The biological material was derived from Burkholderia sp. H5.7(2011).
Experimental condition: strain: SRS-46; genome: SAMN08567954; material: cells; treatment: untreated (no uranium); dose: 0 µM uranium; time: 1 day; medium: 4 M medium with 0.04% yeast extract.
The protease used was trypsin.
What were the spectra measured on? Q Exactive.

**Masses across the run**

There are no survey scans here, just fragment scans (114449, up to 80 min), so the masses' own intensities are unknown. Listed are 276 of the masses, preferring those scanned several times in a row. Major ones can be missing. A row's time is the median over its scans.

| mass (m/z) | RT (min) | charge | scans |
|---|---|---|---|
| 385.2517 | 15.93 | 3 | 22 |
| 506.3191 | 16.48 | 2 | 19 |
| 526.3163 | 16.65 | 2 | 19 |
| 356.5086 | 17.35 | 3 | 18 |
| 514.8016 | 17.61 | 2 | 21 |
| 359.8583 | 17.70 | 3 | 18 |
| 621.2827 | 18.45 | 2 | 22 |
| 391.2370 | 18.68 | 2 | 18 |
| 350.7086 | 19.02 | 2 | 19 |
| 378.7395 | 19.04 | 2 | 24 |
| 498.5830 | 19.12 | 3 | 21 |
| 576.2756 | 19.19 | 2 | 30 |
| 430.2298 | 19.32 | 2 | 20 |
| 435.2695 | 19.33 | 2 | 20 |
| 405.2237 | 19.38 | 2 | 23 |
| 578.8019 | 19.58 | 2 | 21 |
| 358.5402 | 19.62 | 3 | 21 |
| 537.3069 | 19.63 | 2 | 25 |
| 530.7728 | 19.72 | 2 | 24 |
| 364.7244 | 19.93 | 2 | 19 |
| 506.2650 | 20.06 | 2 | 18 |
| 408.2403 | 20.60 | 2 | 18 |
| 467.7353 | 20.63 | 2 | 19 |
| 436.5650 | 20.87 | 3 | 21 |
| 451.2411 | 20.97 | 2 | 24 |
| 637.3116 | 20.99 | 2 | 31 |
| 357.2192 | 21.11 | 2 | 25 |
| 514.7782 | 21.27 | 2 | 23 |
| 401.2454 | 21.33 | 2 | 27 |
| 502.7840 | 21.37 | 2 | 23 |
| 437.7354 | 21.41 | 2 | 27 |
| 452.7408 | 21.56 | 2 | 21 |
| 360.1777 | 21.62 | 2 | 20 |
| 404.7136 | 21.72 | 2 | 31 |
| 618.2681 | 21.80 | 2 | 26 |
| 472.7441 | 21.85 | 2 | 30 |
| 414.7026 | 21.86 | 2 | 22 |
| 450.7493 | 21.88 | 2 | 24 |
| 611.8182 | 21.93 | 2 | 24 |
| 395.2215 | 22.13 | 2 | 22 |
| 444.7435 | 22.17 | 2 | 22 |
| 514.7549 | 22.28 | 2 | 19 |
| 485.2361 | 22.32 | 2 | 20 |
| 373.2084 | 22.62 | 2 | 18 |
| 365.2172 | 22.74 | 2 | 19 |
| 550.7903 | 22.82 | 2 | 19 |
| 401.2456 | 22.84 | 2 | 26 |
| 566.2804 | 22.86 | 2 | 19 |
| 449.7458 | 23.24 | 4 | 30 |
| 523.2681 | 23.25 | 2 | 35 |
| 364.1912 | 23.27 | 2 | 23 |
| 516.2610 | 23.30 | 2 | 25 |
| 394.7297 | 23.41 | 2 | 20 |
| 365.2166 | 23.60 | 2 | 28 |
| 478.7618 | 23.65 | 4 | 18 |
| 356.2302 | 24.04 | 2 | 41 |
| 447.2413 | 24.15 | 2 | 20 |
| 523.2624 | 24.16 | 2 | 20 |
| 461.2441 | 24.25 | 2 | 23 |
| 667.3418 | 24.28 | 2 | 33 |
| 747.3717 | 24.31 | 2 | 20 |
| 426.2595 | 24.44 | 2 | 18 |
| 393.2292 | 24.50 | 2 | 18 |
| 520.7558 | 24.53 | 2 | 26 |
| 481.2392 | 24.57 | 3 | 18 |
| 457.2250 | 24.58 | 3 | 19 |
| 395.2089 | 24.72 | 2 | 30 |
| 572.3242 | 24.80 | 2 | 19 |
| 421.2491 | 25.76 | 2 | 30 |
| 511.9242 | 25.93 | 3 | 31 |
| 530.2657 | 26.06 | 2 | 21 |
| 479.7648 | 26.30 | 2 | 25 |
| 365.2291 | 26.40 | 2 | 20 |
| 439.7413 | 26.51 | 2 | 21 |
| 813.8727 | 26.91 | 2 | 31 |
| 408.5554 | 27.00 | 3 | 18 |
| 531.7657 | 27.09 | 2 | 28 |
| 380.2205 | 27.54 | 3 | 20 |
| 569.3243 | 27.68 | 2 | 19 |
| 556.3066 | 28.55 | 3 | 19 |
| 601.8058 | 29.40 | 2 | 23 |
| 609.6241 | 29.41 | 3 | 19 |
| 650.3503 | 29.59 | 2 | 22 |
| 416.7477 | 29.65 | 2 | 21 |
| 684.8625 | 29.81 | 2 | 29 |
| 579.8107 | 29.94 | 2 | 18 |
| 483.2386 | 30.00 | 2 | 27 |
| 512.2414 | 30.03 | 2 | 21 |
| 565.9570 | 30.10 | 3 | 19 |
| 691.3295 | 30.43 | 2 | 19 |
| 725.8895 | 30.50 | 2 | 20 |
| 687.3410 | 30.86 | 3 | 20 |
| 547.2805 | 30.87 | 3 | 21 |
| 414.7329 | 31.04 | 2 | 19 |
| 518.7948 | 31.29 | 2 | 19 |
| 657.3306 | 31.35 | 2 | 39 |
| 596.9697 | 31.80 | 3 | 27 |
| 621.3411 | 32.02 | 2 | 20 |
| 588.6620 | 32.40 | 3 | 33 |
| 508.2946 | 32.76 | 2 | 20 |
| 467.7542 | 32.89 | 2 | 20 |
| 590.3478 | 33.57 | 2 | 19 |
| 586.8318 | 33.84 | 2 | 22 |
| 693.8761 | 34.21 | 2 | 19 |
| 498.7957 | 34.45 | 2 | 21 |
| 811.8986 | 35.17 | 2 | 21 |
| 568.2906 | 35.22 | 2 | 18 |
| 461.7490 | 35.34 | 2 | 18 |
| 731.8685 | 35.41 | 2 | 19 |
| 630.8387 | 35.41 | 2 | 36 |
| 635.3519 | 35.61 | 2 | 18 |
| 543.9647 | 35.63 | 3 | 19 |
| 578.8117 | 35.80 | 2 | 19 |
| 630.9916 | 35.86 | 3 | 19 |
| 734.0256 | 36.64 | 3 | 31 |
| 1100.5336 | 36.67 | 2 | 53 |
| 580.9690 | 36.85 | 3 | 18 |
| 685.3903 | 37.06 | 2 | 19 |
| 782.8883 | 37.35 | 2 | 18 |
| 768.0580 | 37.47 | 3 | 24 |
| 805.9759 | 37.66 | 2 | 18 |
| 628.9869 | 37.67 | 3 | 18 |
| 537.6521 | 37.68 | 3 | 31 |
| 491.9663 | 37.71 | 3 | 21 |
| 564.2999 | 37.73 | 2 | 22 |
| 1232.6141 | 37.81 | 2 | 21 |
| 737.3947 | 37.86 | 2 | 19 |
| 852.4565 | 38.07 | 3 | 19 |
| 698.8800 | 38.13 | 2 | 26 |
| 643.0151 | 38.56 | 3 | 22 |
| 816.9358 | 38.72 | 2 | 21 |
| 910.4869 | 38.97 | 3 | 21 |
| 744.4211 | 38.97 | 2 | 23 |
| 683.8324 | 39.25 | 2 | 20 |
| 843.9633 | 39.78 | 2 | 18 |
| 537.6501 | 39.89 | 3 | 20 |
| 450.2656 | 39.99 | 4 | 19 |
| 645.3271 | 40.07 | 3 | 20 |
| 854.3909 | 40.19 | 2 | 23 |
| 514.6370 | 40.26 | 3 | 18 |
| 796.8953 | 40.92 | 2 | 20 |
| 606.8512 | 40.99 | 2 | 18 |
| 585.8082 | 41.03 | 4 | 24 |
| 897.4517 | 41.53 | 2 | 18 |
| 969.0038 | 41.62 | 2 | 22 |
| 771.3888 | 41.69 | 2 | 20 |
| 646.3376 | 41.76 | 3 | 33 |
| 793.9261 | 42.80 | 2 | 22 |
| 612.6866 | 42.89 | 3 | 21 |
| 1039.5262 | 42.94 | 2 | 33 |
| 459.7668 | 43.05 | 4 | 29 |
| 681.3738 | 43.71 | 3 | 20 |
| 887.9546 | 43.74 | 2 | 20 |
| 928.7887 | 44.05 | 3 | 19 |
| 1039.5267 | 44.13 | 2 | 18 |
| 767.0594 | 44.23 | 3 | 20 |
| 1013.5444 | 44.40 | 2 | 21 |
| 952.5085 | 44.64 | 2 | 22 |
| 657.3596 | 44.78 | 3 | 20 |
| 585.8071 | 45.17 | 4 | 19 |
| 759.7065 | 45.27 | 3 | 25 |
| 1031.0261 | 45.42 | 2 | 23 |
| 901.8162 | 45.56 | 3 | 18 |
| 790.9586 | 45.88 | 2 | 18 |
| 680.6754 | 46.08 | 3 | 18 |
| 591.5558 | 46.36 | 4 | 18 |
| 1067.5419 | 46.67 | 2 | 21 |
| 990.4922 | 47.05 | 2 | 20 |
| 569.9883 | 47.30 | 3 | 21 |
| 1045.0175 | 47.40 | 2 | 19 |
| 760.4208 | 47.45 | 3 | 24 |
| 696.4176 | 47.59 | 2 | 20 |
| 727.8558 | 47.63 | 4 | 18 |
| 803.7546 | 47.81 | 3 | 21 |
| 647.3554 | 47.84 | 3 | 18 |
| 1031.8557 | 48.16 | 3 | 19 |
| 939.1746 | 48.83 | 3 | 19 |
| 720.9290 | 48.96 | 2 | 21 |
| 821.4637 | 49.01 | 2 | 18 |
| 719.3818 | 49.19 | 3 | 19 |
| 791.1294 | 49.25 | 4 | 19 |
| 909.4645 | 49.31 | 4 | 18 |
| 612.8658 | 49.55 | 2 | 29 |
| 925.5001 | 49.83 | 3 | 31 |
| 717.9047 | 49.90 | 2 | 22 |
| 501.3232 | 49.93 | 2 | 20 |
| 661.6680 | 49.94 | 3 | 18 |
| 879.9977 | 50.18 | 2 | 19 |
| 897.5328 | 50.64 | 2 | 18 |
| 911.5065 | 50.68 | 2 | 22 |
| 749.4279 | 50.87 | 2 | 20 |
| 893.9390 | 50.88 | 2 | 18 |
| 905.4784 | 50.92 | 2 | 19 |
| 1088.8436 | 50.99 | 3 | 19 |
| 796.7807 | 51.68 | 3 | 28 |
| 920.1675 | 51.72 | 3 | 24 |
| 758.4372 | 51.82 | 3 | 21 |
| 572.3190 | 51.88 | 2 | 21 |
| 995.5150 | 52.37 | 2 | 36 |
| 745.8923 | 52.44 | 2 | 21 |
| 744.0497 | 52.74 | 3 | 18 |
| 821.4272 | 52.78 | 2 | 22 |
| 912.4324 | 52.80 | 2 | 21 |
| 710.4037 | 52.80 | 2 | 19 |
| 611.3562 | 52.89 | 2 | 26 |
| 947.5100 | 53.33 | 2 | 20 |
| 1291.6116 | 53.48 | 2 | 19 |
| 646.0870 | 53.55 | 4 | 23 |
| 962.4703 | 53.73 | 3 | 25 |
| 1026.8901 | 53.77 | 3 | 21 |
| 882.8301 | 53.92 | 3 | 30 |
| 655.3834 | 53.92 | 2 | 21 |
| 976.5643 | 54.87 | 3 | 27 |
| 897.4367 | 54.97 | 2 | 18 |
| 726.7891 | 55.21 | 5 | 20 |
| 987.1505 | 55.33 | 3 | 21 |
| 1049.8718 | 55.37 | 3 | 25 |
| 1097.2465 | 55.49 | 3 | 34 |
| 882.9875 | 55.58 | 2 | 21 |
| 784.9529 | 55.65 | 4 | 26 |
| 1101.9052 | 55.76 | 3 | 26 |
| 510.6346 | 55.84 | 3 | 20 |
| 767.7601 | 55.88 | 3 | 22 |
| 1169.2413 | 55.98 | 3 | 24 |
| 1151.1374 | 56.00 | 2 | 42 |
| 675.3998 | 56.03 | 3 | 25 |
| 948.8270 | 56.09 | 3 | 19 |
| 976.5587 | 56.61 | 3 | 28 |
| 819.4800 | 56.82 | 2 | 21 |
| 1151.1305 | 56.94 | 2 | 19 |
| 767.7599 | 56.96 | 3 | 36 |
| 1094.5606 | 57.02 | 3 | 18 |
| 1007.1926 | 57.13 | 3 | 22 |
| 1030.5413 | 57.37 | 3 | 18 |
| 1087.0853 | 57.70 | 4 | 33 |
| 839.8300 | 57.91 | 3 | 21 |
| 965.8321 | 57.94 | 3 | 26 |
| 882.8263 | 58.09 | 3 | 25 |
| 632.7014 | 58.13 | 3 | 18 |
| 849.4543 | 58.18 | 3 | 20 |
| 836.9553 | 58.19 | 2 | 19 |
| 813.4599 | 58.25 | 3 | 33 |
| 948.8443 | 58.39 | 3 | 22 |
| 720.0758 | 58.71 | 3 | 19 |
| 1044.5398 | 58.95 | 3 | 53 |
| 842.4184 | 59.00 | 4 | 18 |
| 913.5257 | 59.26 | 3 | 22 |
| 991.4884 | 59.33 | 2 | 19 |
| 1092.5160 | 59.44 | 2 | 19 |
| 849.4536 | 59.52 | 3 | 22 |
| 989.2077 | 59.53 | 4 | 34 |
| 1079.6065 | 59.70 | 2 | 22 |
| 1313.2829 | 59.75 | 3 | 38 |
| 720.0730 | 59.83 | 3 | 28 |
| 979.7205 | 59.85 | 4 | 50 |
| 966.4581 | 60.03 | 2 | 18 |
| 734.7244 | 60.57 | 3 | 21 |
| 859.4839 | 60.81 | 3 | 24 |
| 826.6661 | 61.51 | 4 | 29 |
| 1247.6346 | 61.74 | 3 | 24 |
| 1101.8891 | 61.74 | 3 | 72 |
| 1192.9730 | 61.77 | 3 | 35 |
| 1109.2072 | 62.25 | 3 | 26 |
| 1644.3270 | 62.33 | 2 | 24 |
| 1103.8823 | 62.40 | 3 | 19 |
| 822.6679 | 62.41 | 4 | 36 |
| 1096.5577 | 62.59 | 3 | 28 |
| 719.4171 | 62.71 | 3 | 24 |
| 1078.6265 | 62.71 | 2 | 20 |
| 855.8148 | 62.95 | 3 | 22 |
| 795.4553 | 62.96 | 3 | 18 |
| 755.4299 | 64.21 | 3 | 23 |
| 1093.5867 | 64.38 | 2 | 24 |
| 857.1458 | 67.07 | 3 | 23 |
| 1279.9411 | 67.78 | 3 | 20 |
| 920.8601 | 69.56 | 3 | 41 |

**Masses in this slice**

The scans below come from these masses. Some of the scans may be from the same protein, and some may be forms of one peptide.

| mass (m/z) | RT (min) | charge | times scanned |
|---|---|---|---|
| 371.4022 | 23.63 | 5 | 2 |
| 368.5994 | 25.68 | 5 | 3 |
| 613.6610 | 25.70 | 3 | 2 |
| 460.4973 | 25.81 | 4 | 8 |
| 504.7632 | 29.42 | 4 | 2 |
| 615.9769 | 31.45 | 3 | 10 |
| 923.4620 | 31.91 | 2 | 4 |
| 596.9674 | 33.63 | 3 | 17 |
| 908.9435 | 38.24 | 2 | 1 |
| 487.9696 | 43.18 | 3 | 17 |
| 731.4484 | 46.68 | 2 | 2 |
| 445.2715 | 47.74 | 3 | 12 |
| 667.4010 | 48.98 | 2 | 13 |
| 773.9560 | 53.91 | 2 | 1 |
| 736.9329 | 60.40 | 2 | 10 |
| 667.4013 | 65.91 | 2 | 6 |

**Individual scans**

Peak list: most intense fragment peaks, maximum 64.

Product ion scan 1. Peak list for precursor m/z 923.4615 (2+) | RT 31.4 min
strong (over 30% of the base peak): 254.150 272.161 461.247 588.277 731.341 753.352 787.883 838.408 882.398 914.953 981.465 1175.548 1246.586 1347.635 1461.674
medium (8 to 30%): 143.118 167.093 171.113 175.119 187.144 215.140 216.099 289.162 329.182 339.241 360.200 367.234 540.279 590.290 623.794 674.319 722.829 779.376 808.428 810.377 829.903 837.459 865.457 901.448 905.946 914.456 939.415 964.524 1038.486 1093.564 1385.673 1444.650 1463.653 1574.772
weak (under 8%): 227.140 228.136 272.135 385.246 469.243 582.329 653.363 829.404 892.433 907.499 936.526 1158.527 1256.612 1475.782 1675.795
Peptide call: GITINTAH(+57.02)VEYETANR
Certainty: 75%
Runners-up: nothing close
Peak annotations: 143.118: a2, 171.113: b2, 175.119: y1, 187.144: IT-28 internal, 215.140: IT internal, 216.099: NT internal, 228.136: IN internal, 254.150: b3-18, 272.135: y2-17, 272.161: b3, 289.162: y2, 329.182: TIN internal, 360.200: y3, 367.234: b4-18, 385.246: b4, 461.247: y4, 582.329: b6-18, 588.277: y9^2, 590.290: y5, 623.794: y10^2, 653.363: b7-18, 674.319: y11^2, 722.829: y12-17^2, 731.341: y12^2, 753.352: y6, 779.376: b14^2, 787.883: y13^2, 829.404: y14-18^2, 829.903: y14-18^2 M+1, 837.459: a8, 838.408: y14^2, 865.457: b8, 882.398: y7, 914.456: parent-18^2, 914.953: parent-17^2, 936.526: a9, 964.524: b9, 981.465: y8, 1093.564: b10, 1158.527: y9-17, 1175.548: y9, 1246.586: y10, 1347.635: y11, 1385.673: b12, 1444.650: y12-17, 1461.674: y12, 1574.772: y13, 1675.795: y14

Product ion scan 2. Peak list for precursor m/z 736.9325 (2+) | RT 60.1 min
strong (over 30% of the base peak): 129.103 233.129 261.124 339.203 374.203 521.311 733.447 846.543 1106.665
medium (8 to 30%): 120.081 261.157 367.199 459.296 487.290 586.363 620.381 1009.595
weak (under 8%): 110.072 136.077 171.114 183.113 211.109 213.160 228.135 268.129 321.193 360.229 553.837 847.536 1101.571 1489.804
Peptide call: (-17.03)-QVGVPYIIVFLNK
Certainty: 99%
Runners-up: nothing close
Peak annotations: 120.081: imm(F), 129.103: y1-18, 136.077: imm(Y), 183.113: a2, 211.109: b2, 213.160: IV internal, 228.135: LN internal, 233.129: PY-28 internal, 261.124: PY internal, 261.157: y2, 268.129: b3, 339.203: a4, 360.229: IVF internal, 367.199: b4, 487.290: PYII internal, 521.311: y4, 553.837: y9^2, 586.363: PYIIV internal, 620.381: y5, 846.543: y7, 1009.595: y8, 1106.665: y9

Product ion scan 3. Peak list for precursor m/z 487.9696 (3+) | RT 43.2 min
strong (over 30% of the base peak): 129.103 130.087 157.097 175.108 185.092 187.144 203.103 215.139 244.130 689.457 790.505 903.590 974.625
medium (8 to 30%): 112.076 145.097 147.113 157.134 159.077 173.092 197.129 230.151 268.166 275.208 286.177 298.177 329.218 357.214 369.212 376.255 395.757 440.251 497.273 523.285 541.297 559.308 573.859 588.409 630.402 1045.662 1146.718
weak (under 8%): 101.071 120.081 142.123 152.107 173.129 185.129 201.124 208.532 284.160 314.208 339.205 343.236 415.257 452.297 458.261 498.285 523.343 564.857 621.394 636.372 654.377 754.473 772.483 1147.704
Peptide call: TTLTAAITTVLTKK
Certainty: 99%
Runners-up: nothing close
Peak annotations: 129.103: y1-18, 130.087: y1-17, 145.097: TA-28 internal, 147.113: y1, 157.134: AI-28 internal, 173.092: TA internal, 173.129: TV-28 internal, 175.108: a2, 185.092: b2-18, 185.129: AI internal, 187.144: TL-28 internal, 197.129: TL-18 internal, 201.124: TV internal, 203.103: b2, 215.139: TL internal, 230.151: TK internal, 244.130: TAA internal, 268.166: LTA-18 internal, 275.208: y2, 286.177: LTA internal, 298.177: b3-18, 314.208: TVL internal, 343.236: LTK internal, 357.214: LTAA internal, 376.255: y3, 395.757: y7^2, 415.257: ITTV internal, 452.297: y8^2, 541.297: b6-18, 559.308: b6, 564.857: y11-18^2, 573.859: y11^2, 588.409: y5, 621.394: y12-18^2, 630.402: y12^2, 654.377: b7-18, 689.457: y6, 790.505: y7, 903.590: y8, 974.625: y9, 1045.662: y10, 1146.718: y11

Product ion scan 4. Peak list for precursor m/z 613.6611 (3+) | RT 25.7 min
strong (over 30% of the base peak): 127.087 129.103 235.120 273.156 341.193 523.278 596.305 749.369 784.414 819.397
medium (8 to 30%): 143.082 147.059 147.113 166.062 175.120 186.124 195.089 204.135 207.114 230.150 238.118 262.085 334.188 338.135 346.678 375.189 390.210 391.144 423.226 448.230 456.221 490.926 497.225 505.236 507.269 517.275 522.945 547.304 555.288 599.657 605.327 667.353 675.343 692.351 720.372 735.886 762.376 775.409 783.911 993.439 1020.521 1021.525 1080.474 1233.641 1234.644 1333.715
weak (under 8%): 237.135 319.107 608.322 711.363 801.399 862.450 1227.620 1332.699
Peptide call: TK(+43.01)PHVNVGTIGHVDHGK
Certainty: 80%
Runners-up: (+43.01)-TKPHVNVGTIGHVDHGK (5%)
Same sequence; the site is what is uncertain.
Peak annotations under the best match: 129.103: y1-18, 147.113: y1, 186.124: y2-18, 204.135: y2, 273.156: b2, 334.188: PHV internal, 341.193: y3, 346.678: y6^2, 375.189: y7^2, 448.230: PHVN internal, 456.221: y4, 507.269: b4, 522.945: y15^3, 555.288: y5, 608.322: y12-18^2, 692.351: y6, 720.372: b6, 749.369: y7, 783.911: y15^2, 862.450: y8, 1020.521: y10, 1021.525: y10 M+1, 1233.641: y12, 1234.644: y12 M+1, 1332.699: y13

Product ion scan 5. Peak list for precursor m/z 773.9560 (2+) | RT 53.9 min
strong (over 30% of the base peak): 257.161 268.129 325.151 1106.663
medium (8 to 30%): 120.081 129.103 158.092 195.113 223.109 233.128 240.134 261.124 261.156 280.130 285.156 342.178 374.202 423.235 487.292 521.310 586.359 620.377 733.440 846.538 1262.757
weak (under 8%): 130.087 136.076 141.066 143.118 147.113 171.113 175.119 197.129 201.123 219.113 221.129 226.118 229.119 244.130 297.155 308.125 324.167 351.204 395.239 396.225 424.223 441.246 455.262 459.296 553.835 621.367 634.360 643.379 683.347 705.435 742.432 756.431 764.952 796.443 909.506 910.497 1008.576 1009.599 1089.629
Peptide call: no peptide assigned

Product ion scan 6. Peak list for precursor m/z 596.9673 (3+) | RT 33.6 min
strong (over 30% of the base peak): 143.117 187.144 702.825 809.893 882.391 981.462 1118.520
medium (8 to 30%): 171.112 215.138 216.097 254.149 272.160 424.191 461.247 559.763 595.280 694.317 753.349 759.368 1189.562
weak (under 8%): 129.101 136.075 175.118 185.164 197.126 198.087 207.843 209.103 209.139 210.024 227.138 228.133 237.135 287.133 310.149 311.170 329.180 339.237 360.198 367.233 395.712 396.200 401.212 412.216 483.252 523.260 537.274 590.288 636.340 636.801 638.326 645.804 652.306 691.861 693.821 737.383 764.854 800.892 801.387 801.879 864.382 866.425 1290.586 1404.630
Peptide call: GITINTAHVEYETANR
Certainty: 99%
Runners-up: nothing close
Peak annotations: 136.075: imm(Y), 143.117: a2, 171.112: b2, 175.118: y1, 187.144: IT-28 internal, 197.126: IT-18 internal, 198.087: NT-18 internal, 209.103: AH internal, 209.139: HV-28 internal, 215.138: IT internal, 216.097: NT internal, 228.133: IN internal, 237.135: HV internal, 254.149: b3-18, 272.160: b3, 287.133: y5-17^2, 310.149: TAH internal, 311.170: TIN-18 internal, 329.180: TIN internal, 360.198: y3, 367.233: b4-18, 395.712: b8-18^2, 396.200: b8-17^2, 424.191: NTAH internal, 461.247: y4, 559.763: y9^2, 590.288: y5, 595.280: y10^2, 636.801: y11-18^2, 645.804: y11^2, 693.821: y12-18^2, 694.317: y12-17^2, 702.825: y12^2, 753.349: y6, 759.368: y13^2, 800.892: y14-18^2, 801.387: y14-18^2 M+1, 809.893: y14^2, 864.382: y7-18, 866.425: y15^2, 882.391: y7, 981.462: y8, 1118.520: y9, 1189.562: y10

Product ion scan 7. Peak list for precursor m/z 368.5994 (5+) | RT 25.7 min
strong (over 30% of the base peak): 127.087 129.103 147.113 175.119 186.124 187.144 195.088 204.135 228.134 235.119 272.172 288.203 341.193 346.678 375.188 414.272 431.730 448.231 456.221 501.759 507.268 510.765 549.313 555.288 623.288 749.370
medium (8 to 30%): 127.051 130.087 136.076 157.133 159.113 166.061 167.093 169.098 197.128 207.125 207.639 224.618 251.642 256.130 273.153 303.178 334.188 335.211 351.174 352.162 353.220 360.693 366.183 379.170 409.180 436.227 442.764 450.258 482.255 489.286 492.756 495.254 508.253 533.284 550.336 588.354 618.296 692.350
Peptide call: (+43.01)-TKPHVNVGTIGHVDHGK
Certainty: 80%
Runners-up: TK(+43.01)PHVNVGTIGHVDHGK (10%)
Same sequence; the site is what is uncertain.
Peak annotations under the best match: 129.103: y1-18, 130.087: y1-17, 147.113: y1, 186.124: y2-18, 204.135: y2, 256.130: b2-17, 273.153: b2, 334.188: PHV internal, 341.193: y3, 346.678: y6^2, 352.162: HVD internal, 360.693: b6^2, 366.183: y7-18^2, 375.188: y7^2, 409.180: GHVD internal, 431.730: y8^2, 448.231: PHVN internal, 456.221: y4, 482.255: y9^2, 501.759: y10-18^2, 507.268: b4, 510.765: y10^2, 555.288: y5, 692.350: y6, 749.370: y7

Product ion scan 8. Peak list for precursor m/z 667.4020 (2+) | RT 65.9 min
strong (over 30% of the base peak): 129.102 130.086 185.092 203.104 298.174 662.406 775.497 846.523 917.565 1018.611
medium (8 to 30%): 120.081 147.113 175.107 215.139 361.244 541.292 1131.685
Relative to scan 3, this peptide measures about 128.10 Da lighter. Recurring here: scan 3's b2 and y1. Moved by the same mass: that scan's y7 to 662.406 (y6 here), y8 to 775.497 (y7 here), y9 to 846.523 (y8 here), y10 to 917.565 (y9 here), y11 to 1018.611 (y10 here).
Peptide call: TTLTAAITTVLTK
Certainty: 99%
Runners-up: nothing close
Peak annotations: 129.102: y1-18, 130.086: y1-17, 147.113: y1, 175.107: a2, 185.092: b2-18, 203.104: b2, 215.139: TL internal, 298.174: b3-18, 361.244: y3, 541.292: b6-18, 662.406: y6, 775.497: y7, 846.523: y8, 917.565: y9, 1018.611: y10, 1131.685: y11

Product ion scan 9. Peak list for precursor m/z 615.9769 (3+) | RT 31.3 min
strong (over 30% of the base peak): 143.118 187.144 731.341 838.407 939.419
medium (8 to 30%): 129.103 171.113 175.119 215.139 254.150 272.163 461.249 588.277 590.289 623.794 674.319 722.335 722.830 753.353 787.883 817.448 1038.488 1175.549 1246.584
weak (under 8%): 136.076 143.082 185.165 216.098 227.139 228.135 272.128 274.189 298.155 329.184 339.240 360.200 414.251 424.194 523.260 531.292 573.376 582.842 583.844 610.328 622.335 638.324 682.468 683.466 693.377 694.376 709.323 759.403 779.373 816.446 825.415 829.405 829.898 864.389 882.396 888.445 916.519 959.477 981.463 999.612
Compared with scan 6, this peptide measures about 57.03 Da heavier. Shared peaks include scan 6's b3, y1, y3, y4, y5, y6, y7 and y8. Moved by the same mass, divided by the ion's charge: scan 6's y9 to 1175.549, y9^2 to 588.277, y10 to 1246.584, y10^2 to 623.794, y11^2 to 674.319.
Peptide call: GITINTAH(+57.02)VEYETANR
Certainty: 55%
Runners-up: GITINTAHVE(+57.02)YETANR (20%)
Same sequence; the site is what is uncertain.
Peak annotations under the best match: 136.076: imm(Y), 143.118: a2, 171.113: b2, 175.119: y1, 187.144: IT-28 internal, 215.139: IT internal, 216.098: NT internal, 228.135: IN internal, 254.150: b3-18, 272.163: b3, 329.184: TIN internal, 360.200: y3, 461.249: y4, 588.277: y9^2, 590.289: y5, 623.794: y10^2, 674.319: y11^2, 722.335: y12-18^2, 722.830: y12-17^2, 731.341: y12^2, 753.353: y6, 787.883: y13^2, 829.405: y14-18^2, 829.898: y14-17^2, 838.407: y14^2, 864.389: y7-18, 882.396: y7, 981.463: y8, 1175.549: y9, 1246.584: y10

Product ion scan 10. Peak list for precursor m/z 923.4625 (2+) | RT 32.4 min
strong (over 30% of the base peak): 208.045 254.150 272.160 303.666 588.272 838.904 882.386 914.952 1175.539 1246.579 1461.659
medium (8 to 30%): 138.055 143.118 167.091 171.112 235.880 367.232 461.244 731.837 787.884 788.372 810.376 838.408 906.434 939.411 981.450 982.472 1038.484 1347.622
Relative to scan 6, this peptide measures about 57.03 Da heavier. The peaks in common include that scan's b2, b3 and y4. Shifted by that mass, divided by the ion's charge: scan 6's y6 to 810.376, y7 to 939.411, y8 to 1038.484, y9 to 1175.539, y9^2 to 588.272.
Peptide call: GITINTAHVEYE(+57.02)TANR
Certainty: 65%
Runners-up: GITINTAH(+57.02)VEYETANR (5%)
Same sequence; the site is what is uncertain.
Peak annotations under the best match: 143.118: a2, 171.112: b2, 254.150: b3-18, 272.160: b3, 367.232: b4-18, 461.244: y4, 588.272: y9^2, 787.884: y13^2, 810.376: y6, 838.408: y14^2, 838.904: y14^2 M+1, 914.952: parent-17^2, 939.411: y7, 1038.484: y8, 1175.539: y9, 1246.579: y10, 1347.622: y11, 1461.659: y12

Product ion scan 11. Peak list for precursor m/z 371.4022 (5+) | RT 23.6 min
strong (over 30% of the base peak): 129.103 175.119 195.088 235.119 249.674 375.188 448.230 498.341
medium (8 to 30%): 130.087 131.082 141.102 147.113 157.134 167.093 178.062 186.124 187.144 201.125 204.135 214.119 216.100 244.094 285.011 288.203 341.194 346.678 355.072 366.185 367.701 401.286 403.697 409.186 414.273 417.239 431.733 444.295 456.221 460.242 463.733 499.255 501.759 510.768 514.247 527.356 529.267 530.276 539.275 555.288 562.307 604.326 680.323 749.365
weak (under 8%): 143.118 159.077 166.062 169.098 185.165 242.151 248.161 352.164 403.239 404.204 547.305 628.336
Peptide call: (+57.02)-TKPHVNVGTIGHVDHGK
Certainty: 45%
Runners-up: TKPH(+57.02)VNVGTIGHVDHGK (35%); TK(+57.02)PHVNVGTIGHVDHGK (5%)
Same sequence; the site is what is uncertain.
Peak annotations under the best match: 129.103: y1-18, 130.087: y1-17, 131.082: a1, 147.113: y1, 159.077: b1, 186.124: y2-18, 204.135: y2, 341.194: y3, 346.678: y6^2, 352.164: HVD internal, 366.185: y7-18^2, 367.701: b6^2, 375.188: y7^2, 409.186: GHVD internal, 417.239: b7^2, 431.733: y8^2, 448.230: PHVN internal, 456.221: y4, 501.759: y10-18^2, 510.768: y10^2, 555.288: y5, 604.326: PHVNVG internal, 749.365: y7

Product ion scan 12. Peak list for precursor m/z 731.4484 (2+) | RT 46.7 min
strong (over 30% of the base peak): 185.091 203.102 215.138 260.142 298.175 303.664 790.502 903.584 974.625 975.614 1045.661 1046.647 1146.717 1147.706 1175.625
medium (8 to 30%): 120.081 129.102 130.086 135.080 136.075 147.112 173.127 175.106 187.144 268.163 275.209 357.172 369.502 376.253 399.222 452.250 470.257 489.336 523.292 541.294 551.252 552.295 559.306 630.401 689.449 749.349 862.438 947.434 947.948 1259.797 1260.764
Same neutral mass as scan 3, in a different charge state, but 4 min later. Recurring here: that scan's y3, y6, y7, y8, y9, y10, y11 and y12^2.
Peptide call: TTLTAAITTVLTKK
Certainty: 99%
Runners-up: nothing close
Peak annotations: 129.102: y1-18, 130.086: y1-17, 147.112: y1, 175.106: a2, 185.091: b2-18, 187.144: TL-28 internal, 203.102: b2, 215.138: TL internal, 275.209: y2, 298.175: b3-18, 376.253: y3, 399.222: b4-18, 470.257: b5-18, 489.336: y4, 541.294: b6-18, 559.306: b6, 630.401: y12^2, 689.449: y6, 790.502: y7, 903.584: y8, 974.625: y9, 1045.661: y10, 1146.717: y11, 1259.797: y12

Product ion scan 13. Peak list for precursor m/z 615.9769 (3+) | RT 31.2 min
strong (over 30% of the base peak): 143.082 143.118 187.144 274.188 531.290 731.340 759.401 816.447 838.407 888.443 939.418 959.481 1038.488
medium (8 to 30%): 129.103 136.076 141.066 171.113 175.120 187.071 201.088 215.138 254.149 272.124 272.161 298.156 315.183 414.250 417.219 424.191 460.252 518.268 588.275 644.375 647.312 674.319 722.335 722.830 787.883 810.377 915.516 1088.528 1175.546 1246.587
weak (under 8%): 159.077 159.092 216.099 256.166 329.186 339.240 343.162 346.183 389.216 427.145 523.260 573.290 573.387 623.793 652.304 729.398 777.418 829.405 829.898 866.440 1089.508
Peptide call: no confident match

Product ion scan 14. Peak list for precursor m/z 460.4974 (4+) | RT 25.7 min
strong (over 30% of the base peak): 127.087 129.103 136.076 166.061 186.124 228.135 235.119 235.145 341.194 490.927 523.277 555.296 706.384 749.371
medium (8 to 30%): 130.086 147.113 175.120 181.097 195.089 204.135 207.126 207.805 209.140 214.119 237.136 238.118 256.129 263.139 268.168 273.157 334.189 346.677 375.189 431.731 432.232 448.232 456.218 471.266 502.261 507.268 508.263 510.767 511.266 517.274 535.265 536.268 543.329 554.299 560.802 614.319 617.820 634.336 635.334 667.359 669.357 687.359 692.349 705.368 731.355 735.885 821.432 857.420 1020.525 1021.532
Peptide call: TK(+43.01)PHVNVGTIGHVDHGK
Certainty: 70%
Runners-up: (+43.01)-TKPHVNVGTIGHVDHGK (15%)
Same sequence; the site is what is uncertain.
Peak annotations under the best match: 129.103: y1-18, 130.086: y1-17, 147.113: y1, 186.124: y2-18, 204.135: y2, 256.129: b2-17, 273.157: b2, 334.189: PHV internal, 341.194: y3, 346.677: y6^2, 375.189: y7^2, 431.731: y8^2, 448.232: PHVN internal, 456.218: y4, 507.268: b4, 510.767: y10^2, 634.336: b12-17^2, 692.349: y6, 731.355: y7-18, 749.371: y7, 1020.525: y10

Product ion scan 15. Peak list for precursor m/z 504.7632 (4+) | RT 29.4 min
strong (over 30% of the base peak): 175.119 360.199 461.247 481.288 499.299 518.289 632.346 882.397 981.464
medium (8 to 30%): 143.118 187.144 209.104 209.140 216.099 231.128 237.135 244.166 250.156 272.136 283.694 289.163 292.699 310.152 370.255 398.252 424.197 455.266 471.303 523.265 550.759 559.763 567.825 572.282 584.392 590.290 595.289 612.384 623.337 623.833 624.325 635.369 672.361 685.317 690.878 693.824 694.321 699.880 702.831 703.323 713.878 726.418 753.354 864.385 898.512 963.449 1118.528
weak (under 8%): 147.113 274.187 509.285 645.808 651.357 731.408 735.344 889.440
Relative to scan 6, this peptide measures about 227.14 Da heavier. The peaks in common include that scan's y6, y7, y8, y9, y9^2, y10^2, y11^2 and y12^2. Shifted by that mass: scan 6's b2 to 398.252 (b4 here), b3 to 499.299 (b5 here).
Peptide call: ARGITINTAHVEYETANR
Certainty: 99%
Runners-up: nothing close
Peak annotations: 175.119: y1, 209.104: AH internal, 209.140: HV-28 internal, 216.099: NT internal, 231.128: y4^2, 237.135: HV internal, 250.156: b5^2, 272.136: y2-17, 289.163: y2, 310.152: TAH internal, 360.199: y3, 370.255: a4, 398.252: b4, 424.197: NTAH internal, 461.247: y4, 471.303: a5, 481.288: b5-18, 499.299: b5, 509.285: b10-18^2, 518.289: b10^2, 550.759: y9-18^2, 559.763: y9^2, 567.825: b11^2, 572.282: y5-18, 584.392: a6, 590.290: y5, 595.289: y10^2, 612.384: b6, 623.337: b12-18^2, 623.833: b12-17^2, 632.346: b12^2, 645.808: y11^2, 693.824: y12-18^2, 694.321: y12-17^2, 702.831: y12^2, 713.878: b13^2, 735.344: y6-18, 753.354: y6, 864.385: y7-18, 882.397: y7, 898.512: b9, 963.449: y8-18, 981.464: y8, 1118.528: y9

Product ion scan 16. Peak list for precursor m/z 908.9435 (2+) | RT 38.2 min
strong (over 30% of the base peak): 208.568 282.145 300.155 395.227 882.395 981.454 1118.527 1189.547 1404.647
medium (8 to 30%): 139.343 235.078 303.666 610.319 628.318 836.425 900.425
Peptide call: (+27.99)-GITINTAHVEYETANR
Certainty: 35%
Runners-up: nothing close
Peak annotations: 282.145: b3-18, 300.155: b3, 395.227: b4-18, 610.319: b6-18, 628.318: b6, 836.425: b8, 882.395: y7, 900.425: parent-17^2, 981.454: y8, 1118.527: y9, 1189.547: y10, 1404.647: y12

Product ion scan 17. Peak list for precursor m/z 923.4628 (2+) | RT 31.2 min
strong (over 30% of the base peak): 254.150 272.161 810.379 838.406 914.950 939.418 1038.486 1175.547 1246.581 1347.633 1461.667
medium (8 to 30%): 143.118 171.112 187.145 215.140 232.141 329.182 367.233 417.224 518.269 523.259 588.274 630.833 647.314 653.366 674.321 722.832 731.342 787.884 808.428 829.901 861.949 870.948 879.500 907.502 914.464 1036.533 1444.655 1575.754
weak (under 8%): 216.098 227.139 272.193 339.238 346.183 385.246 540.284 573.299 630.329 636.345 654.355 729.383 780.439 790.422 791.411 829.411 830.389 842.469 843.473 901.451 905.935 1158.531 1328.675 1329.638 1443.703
Peptide call: none found

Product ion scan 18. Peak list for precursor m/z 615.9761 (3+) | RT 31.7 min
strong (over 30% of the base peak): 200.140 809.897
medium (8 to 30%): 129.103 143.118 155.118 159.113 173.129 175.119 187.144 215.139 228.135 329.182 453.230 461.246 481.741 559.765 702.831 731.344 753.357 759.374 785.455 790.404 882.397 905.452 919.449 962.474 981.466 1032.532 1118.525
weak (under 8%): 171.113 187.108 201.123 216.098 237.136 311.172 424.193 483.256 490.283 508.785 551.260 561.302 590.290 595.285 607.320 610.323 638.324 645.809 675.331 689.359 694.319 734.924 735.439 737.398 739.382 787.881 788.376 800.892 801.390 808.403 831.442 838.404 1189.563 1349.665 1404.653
Relative to scan 6, this peptide measures about 57.03 Da heavier. The peaks in common include that scan's y9, y9^2, y10, y10^2, y11^2, y12^2, y13^2 and y14^2. Moved by the same mass: scan 6's b2 to 228.135, b3 to 329.182.
Peptide call: (+57.02)-GITINTAHVEYETANR
Certainty: 60%
Runners-up: nothing close
Peak annotations: 175.119: y1, 187.144: IT-28 internal, 200.140: a2, 215.139: IT internal, 216.098: NT internal, 228.135: b2, 237.136: HV internal, 311.172: b3-18, 329.182: b3, 424.193: NTAH internal, 461.246: y4, 559.765: y9^2, 590.290: y5, 595.285: y10^2, 645.809: y11^2, 694.319: y12-17^2, 702.831: y12^2, 753.357: y6, 759.374: y13^2, 800.892: y14-18^2, 801.390: y14-17^2, 809.897: y14^2, 882.397: y7, 981.466: y8, 1118.525: y9, 1189.563: y10, 1404.653: y12

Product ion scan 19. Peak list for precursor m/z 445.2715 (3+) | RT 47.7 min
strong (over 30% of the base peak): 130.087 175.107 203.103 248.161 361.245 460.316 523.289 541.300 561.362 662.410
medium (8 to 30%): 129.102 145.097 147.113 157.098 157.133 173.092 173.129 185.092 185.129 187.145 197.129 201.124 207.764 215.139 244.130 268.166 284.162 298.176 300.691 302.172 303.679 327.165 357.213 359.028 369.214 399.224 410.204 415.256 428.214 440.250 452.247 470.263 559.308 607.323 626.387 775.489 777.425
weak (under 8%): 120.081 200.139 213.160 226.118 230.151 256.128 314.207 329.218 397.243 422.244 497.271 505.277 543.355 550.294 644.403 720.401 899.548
The same neutral mass as scan 8, in a different charge state, but 18 min earlier. Recurring here: that scan's b2, y1, y3, y6 and y7.
Peptide call: TTLTAAITTVLTK
Certainty: 99%
Runners-up: nothing close
Peak annotations: 129.102: y1-18, 130.087: y1-17, 145.097: TA-28 internal, 147.113: y1, 157.133: AI-28 internal, 173.092: TA internal, 173.129: TV-28 internal, 175.107: a2, 185.092: b2-18, 185.129: AI internal, 187.145: TL-28 internal, 197.129: TL-18 internal, 201.124: TV internal, 203.103: b2, 213.160: VL internal, 215.139: TL internal, 226.118: TAA-18 internal, 230.151: y2-18, 244.130: TAA internal, 248.161: y2, 284.162: TTV-18 internal, 298.176: b3-18, 302.172: TTV internal, 314.207: TVL internal, 357.213: LTAA internal, 361.245: y3, 399.224: b4-18, 415.256: y8-17^2, 460.316: y4, 470.263: b5-18, 541.300: b6-18, 543.355: y5-18, 559.308: b6, 561.362: y5, 644.403: y6-18, 662.410: y6, 775.489: y7, 899.548: y9-18

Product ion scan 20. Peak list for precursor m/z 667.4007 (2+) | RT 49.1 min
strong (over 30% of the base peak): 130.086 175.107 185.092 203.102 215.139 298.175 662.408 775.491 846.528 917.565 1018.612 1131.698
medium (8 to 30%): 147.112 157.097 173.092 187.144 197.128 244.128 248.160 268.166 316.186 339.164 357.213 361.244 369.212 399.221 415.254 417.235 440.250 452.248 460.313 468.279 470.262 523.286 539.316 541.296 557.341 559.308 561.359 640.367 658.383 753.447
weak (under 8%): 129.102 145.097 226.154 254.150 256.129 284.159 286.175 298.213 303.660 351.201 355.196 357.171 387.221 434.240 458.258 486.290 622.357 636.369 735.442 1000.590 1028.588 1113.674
The same precursor as scan 8, but 17 min earlier. Shared peaks include that scan's y1, y3, y6, y7, y8, y9, y10 and y11.
Peptide call: TTLTAAITTVLTK
Certainty: 99%
Runners-up: nothing close
Peak annotations: 129.102: y1-18, 130.086: y1-17, 145.097: TA-28 internal, 147.112: y1, 173.092: TA internal, 175.107: a2, 185.092: b2-18, 187.144: TL-28 internal, 197.128: TL-18 internal, 203.102: b2, 215.139: TL internal, 244.128: TAA internal, 248.160: y2, 268.166: LTA-18 internal, 286.175: LTA internal, 298.175: b3-18, 316.186: b3, 357.213: LTAA internal, 361.244: y3, 387.221: TLTA internal, 399.221: b4-18, 415.254: y8-17^2, 417.235: b4, 460.313: y4, 470.262: b5-18, 541.296: b6-18, 557.341: y11-18^2, 559.308: b6, 561.359: y5, 662.408: y6, 775.491: y7, 846.528: y8, 917.565: y9, 1018.612: y10, 1131.698: y11

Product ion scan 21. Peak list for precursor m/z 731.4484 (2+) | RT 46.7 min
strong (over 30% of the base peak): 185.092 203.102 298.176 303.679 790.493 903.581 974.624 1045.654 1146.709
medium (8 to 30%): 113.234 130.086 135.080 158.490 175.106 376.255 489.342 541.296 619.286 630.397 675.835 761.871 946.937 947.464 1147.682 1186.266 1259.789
The same precursor as scan 12 and at about the same time. Shared peaks include that scan's y4, y7, y8, y9, y10, y11, y12 and y12^2.
Peptide call: TTLTAAITTVLTKK
Certainty: 99%
Runners-up: nothing close
Peak annotations: 130.086: y1-17, 175.106: a2, 185.092: b2-18, 203.102: b2, 298.176: b3-18, 376.255: y3, 489.342: y4, 541.296: b6-18, 630.397: y12^2, 790.493: y7, 903.581: y8, 974.624: y9, 1045.654: y10, 1146.709: y11, 1259.789: y12

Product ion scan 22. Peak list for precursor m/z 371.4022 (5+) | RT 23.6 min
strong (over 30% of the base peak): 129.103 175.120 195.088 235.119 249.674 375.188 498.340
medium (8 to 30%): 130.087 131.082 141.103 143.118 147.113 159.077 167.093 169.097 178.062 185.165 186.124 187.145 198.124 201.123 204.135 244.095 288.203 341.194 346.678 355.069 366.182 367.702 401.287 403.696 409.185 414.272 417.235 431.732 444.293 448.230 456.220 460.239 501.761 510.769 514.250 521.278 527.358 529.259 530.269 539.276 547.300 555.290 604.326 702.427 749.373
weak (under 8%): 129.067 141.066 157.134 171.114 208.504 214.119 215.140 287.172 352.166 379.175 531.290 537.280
Peptide call: none found

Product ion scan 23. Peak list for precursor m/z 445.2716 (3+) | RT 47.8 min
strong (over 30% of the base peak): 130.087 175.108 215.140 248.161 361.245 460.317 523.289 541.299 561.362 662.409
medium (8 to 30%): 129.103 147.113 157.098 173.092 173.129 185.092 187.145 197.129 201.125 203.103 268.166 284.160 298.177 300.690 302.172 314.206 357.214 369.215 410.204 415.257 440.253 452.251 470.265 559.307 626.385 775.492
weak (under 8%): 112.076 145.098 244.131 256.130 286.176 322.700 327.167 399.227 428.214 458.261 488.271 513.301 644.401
The same precursor as scan 19 and at about the same time. The peaks in common include that scan's b6, y1, y2, y3, y4, y5, y6 and y7.
Peptide call: TTLTAAITTVLTK
Certainty: 99%
Runners-up: nothing close
Peak annotations: 129.103: y1-18, 130.087: y1-17, 145.098: TA-28 internal, 147.113: y1, 173.092: TA internal, 173.129: TV-28 internal, 175.108: a2, 185.092: b2-18, 187.145: TL-28 internal, 197.129: TL-18 internal, 201.125: TV internal, 203.103: b2, 215.140: TL internal, 244.131: TAA internal, 248.161: y2, 268.166: LTA-18 internal, 284.160: TTV-18 internal, 286.176: LTA internal, 298.177: b3-18, 302.172: TTV internal, 314.206: TVL internal, 322.700: y6-18^2, 357.214: LTAA internal, 361.245: y3, 399.227: b4-18, 415.257: y8-17^2, 460.317: y4, 470.265: b5-18, 488.271: b5, 541.299: b6-18, 559.307: b6, 561.362: y5, 644.401: y6-18, 662.409: y6, 775.492: y7

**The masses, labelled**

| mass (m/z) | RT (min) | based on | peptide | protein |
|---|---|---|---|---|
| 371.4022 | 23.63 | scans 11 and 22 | (+57.02)-TKPHVNVGTIGHVDHGK (site uncertain) | tuf |
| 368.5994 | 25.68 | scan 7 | (+43.01)-TKPHVNVGTIGHVDHGK (site uncertain) | tuf |
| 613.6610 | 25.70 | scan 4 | TK(+43.01)PHVNVGTIGHVDHGK (site uncertain) | tuf |
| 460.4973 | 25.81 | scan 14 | TK(+43.01)PHVNVGTIGHVDHGK (site uncertain) | tuf |
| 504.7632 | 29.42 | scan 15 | ARGITINTAHVEYETANR | tuf |
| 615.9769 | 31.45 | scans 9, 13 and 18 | (+57.02)-GITINTAHVEYETANR (uncertain) | tuf, if the peptide is right |
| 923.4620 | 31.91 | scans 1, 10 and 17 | GITINTAH(+57.02)VEYETANR (uncertain) | tuf, if the peptide is right |
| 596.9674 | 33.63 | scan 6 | GITINTAHVEYETANR | tuf |
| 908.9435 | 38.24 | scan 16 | (+27.99)-GITINTAHVEYETANR (only a guess) | tuf, if the peptide is right |
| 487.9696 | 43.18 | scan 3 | TTLTAAITTVLTKK | tuf |
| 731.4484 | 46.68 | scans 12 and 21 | TTLTAAITTVLTKK | tuf |
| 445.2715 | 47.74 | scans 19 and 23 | TTLTAAITTVLTK | tuf |
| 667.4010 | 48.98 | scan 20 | TTLTAAITTVLTK | tuf |
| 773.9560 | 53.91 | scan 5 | unassigned | - |
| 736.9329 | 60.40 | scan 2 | (-17.03)-QVGVPYIIVFLNK | tuf |
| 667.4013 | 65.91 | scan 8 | TTLTAAITTVLTK | tuf |

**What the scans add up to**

- Scans 2, 3, 4, 6, 7, 8, 11, 12, 14, 15, 19, 20, 21 and 23: 6 peptides of Elongation factor Tu (tuf, P33167, Burkholderia cepacia). These scans cover residues 9-39, 58-75 and 125-137 of its 396 residues. Scans 1, 9, 10, 16 and 18 may belong here too.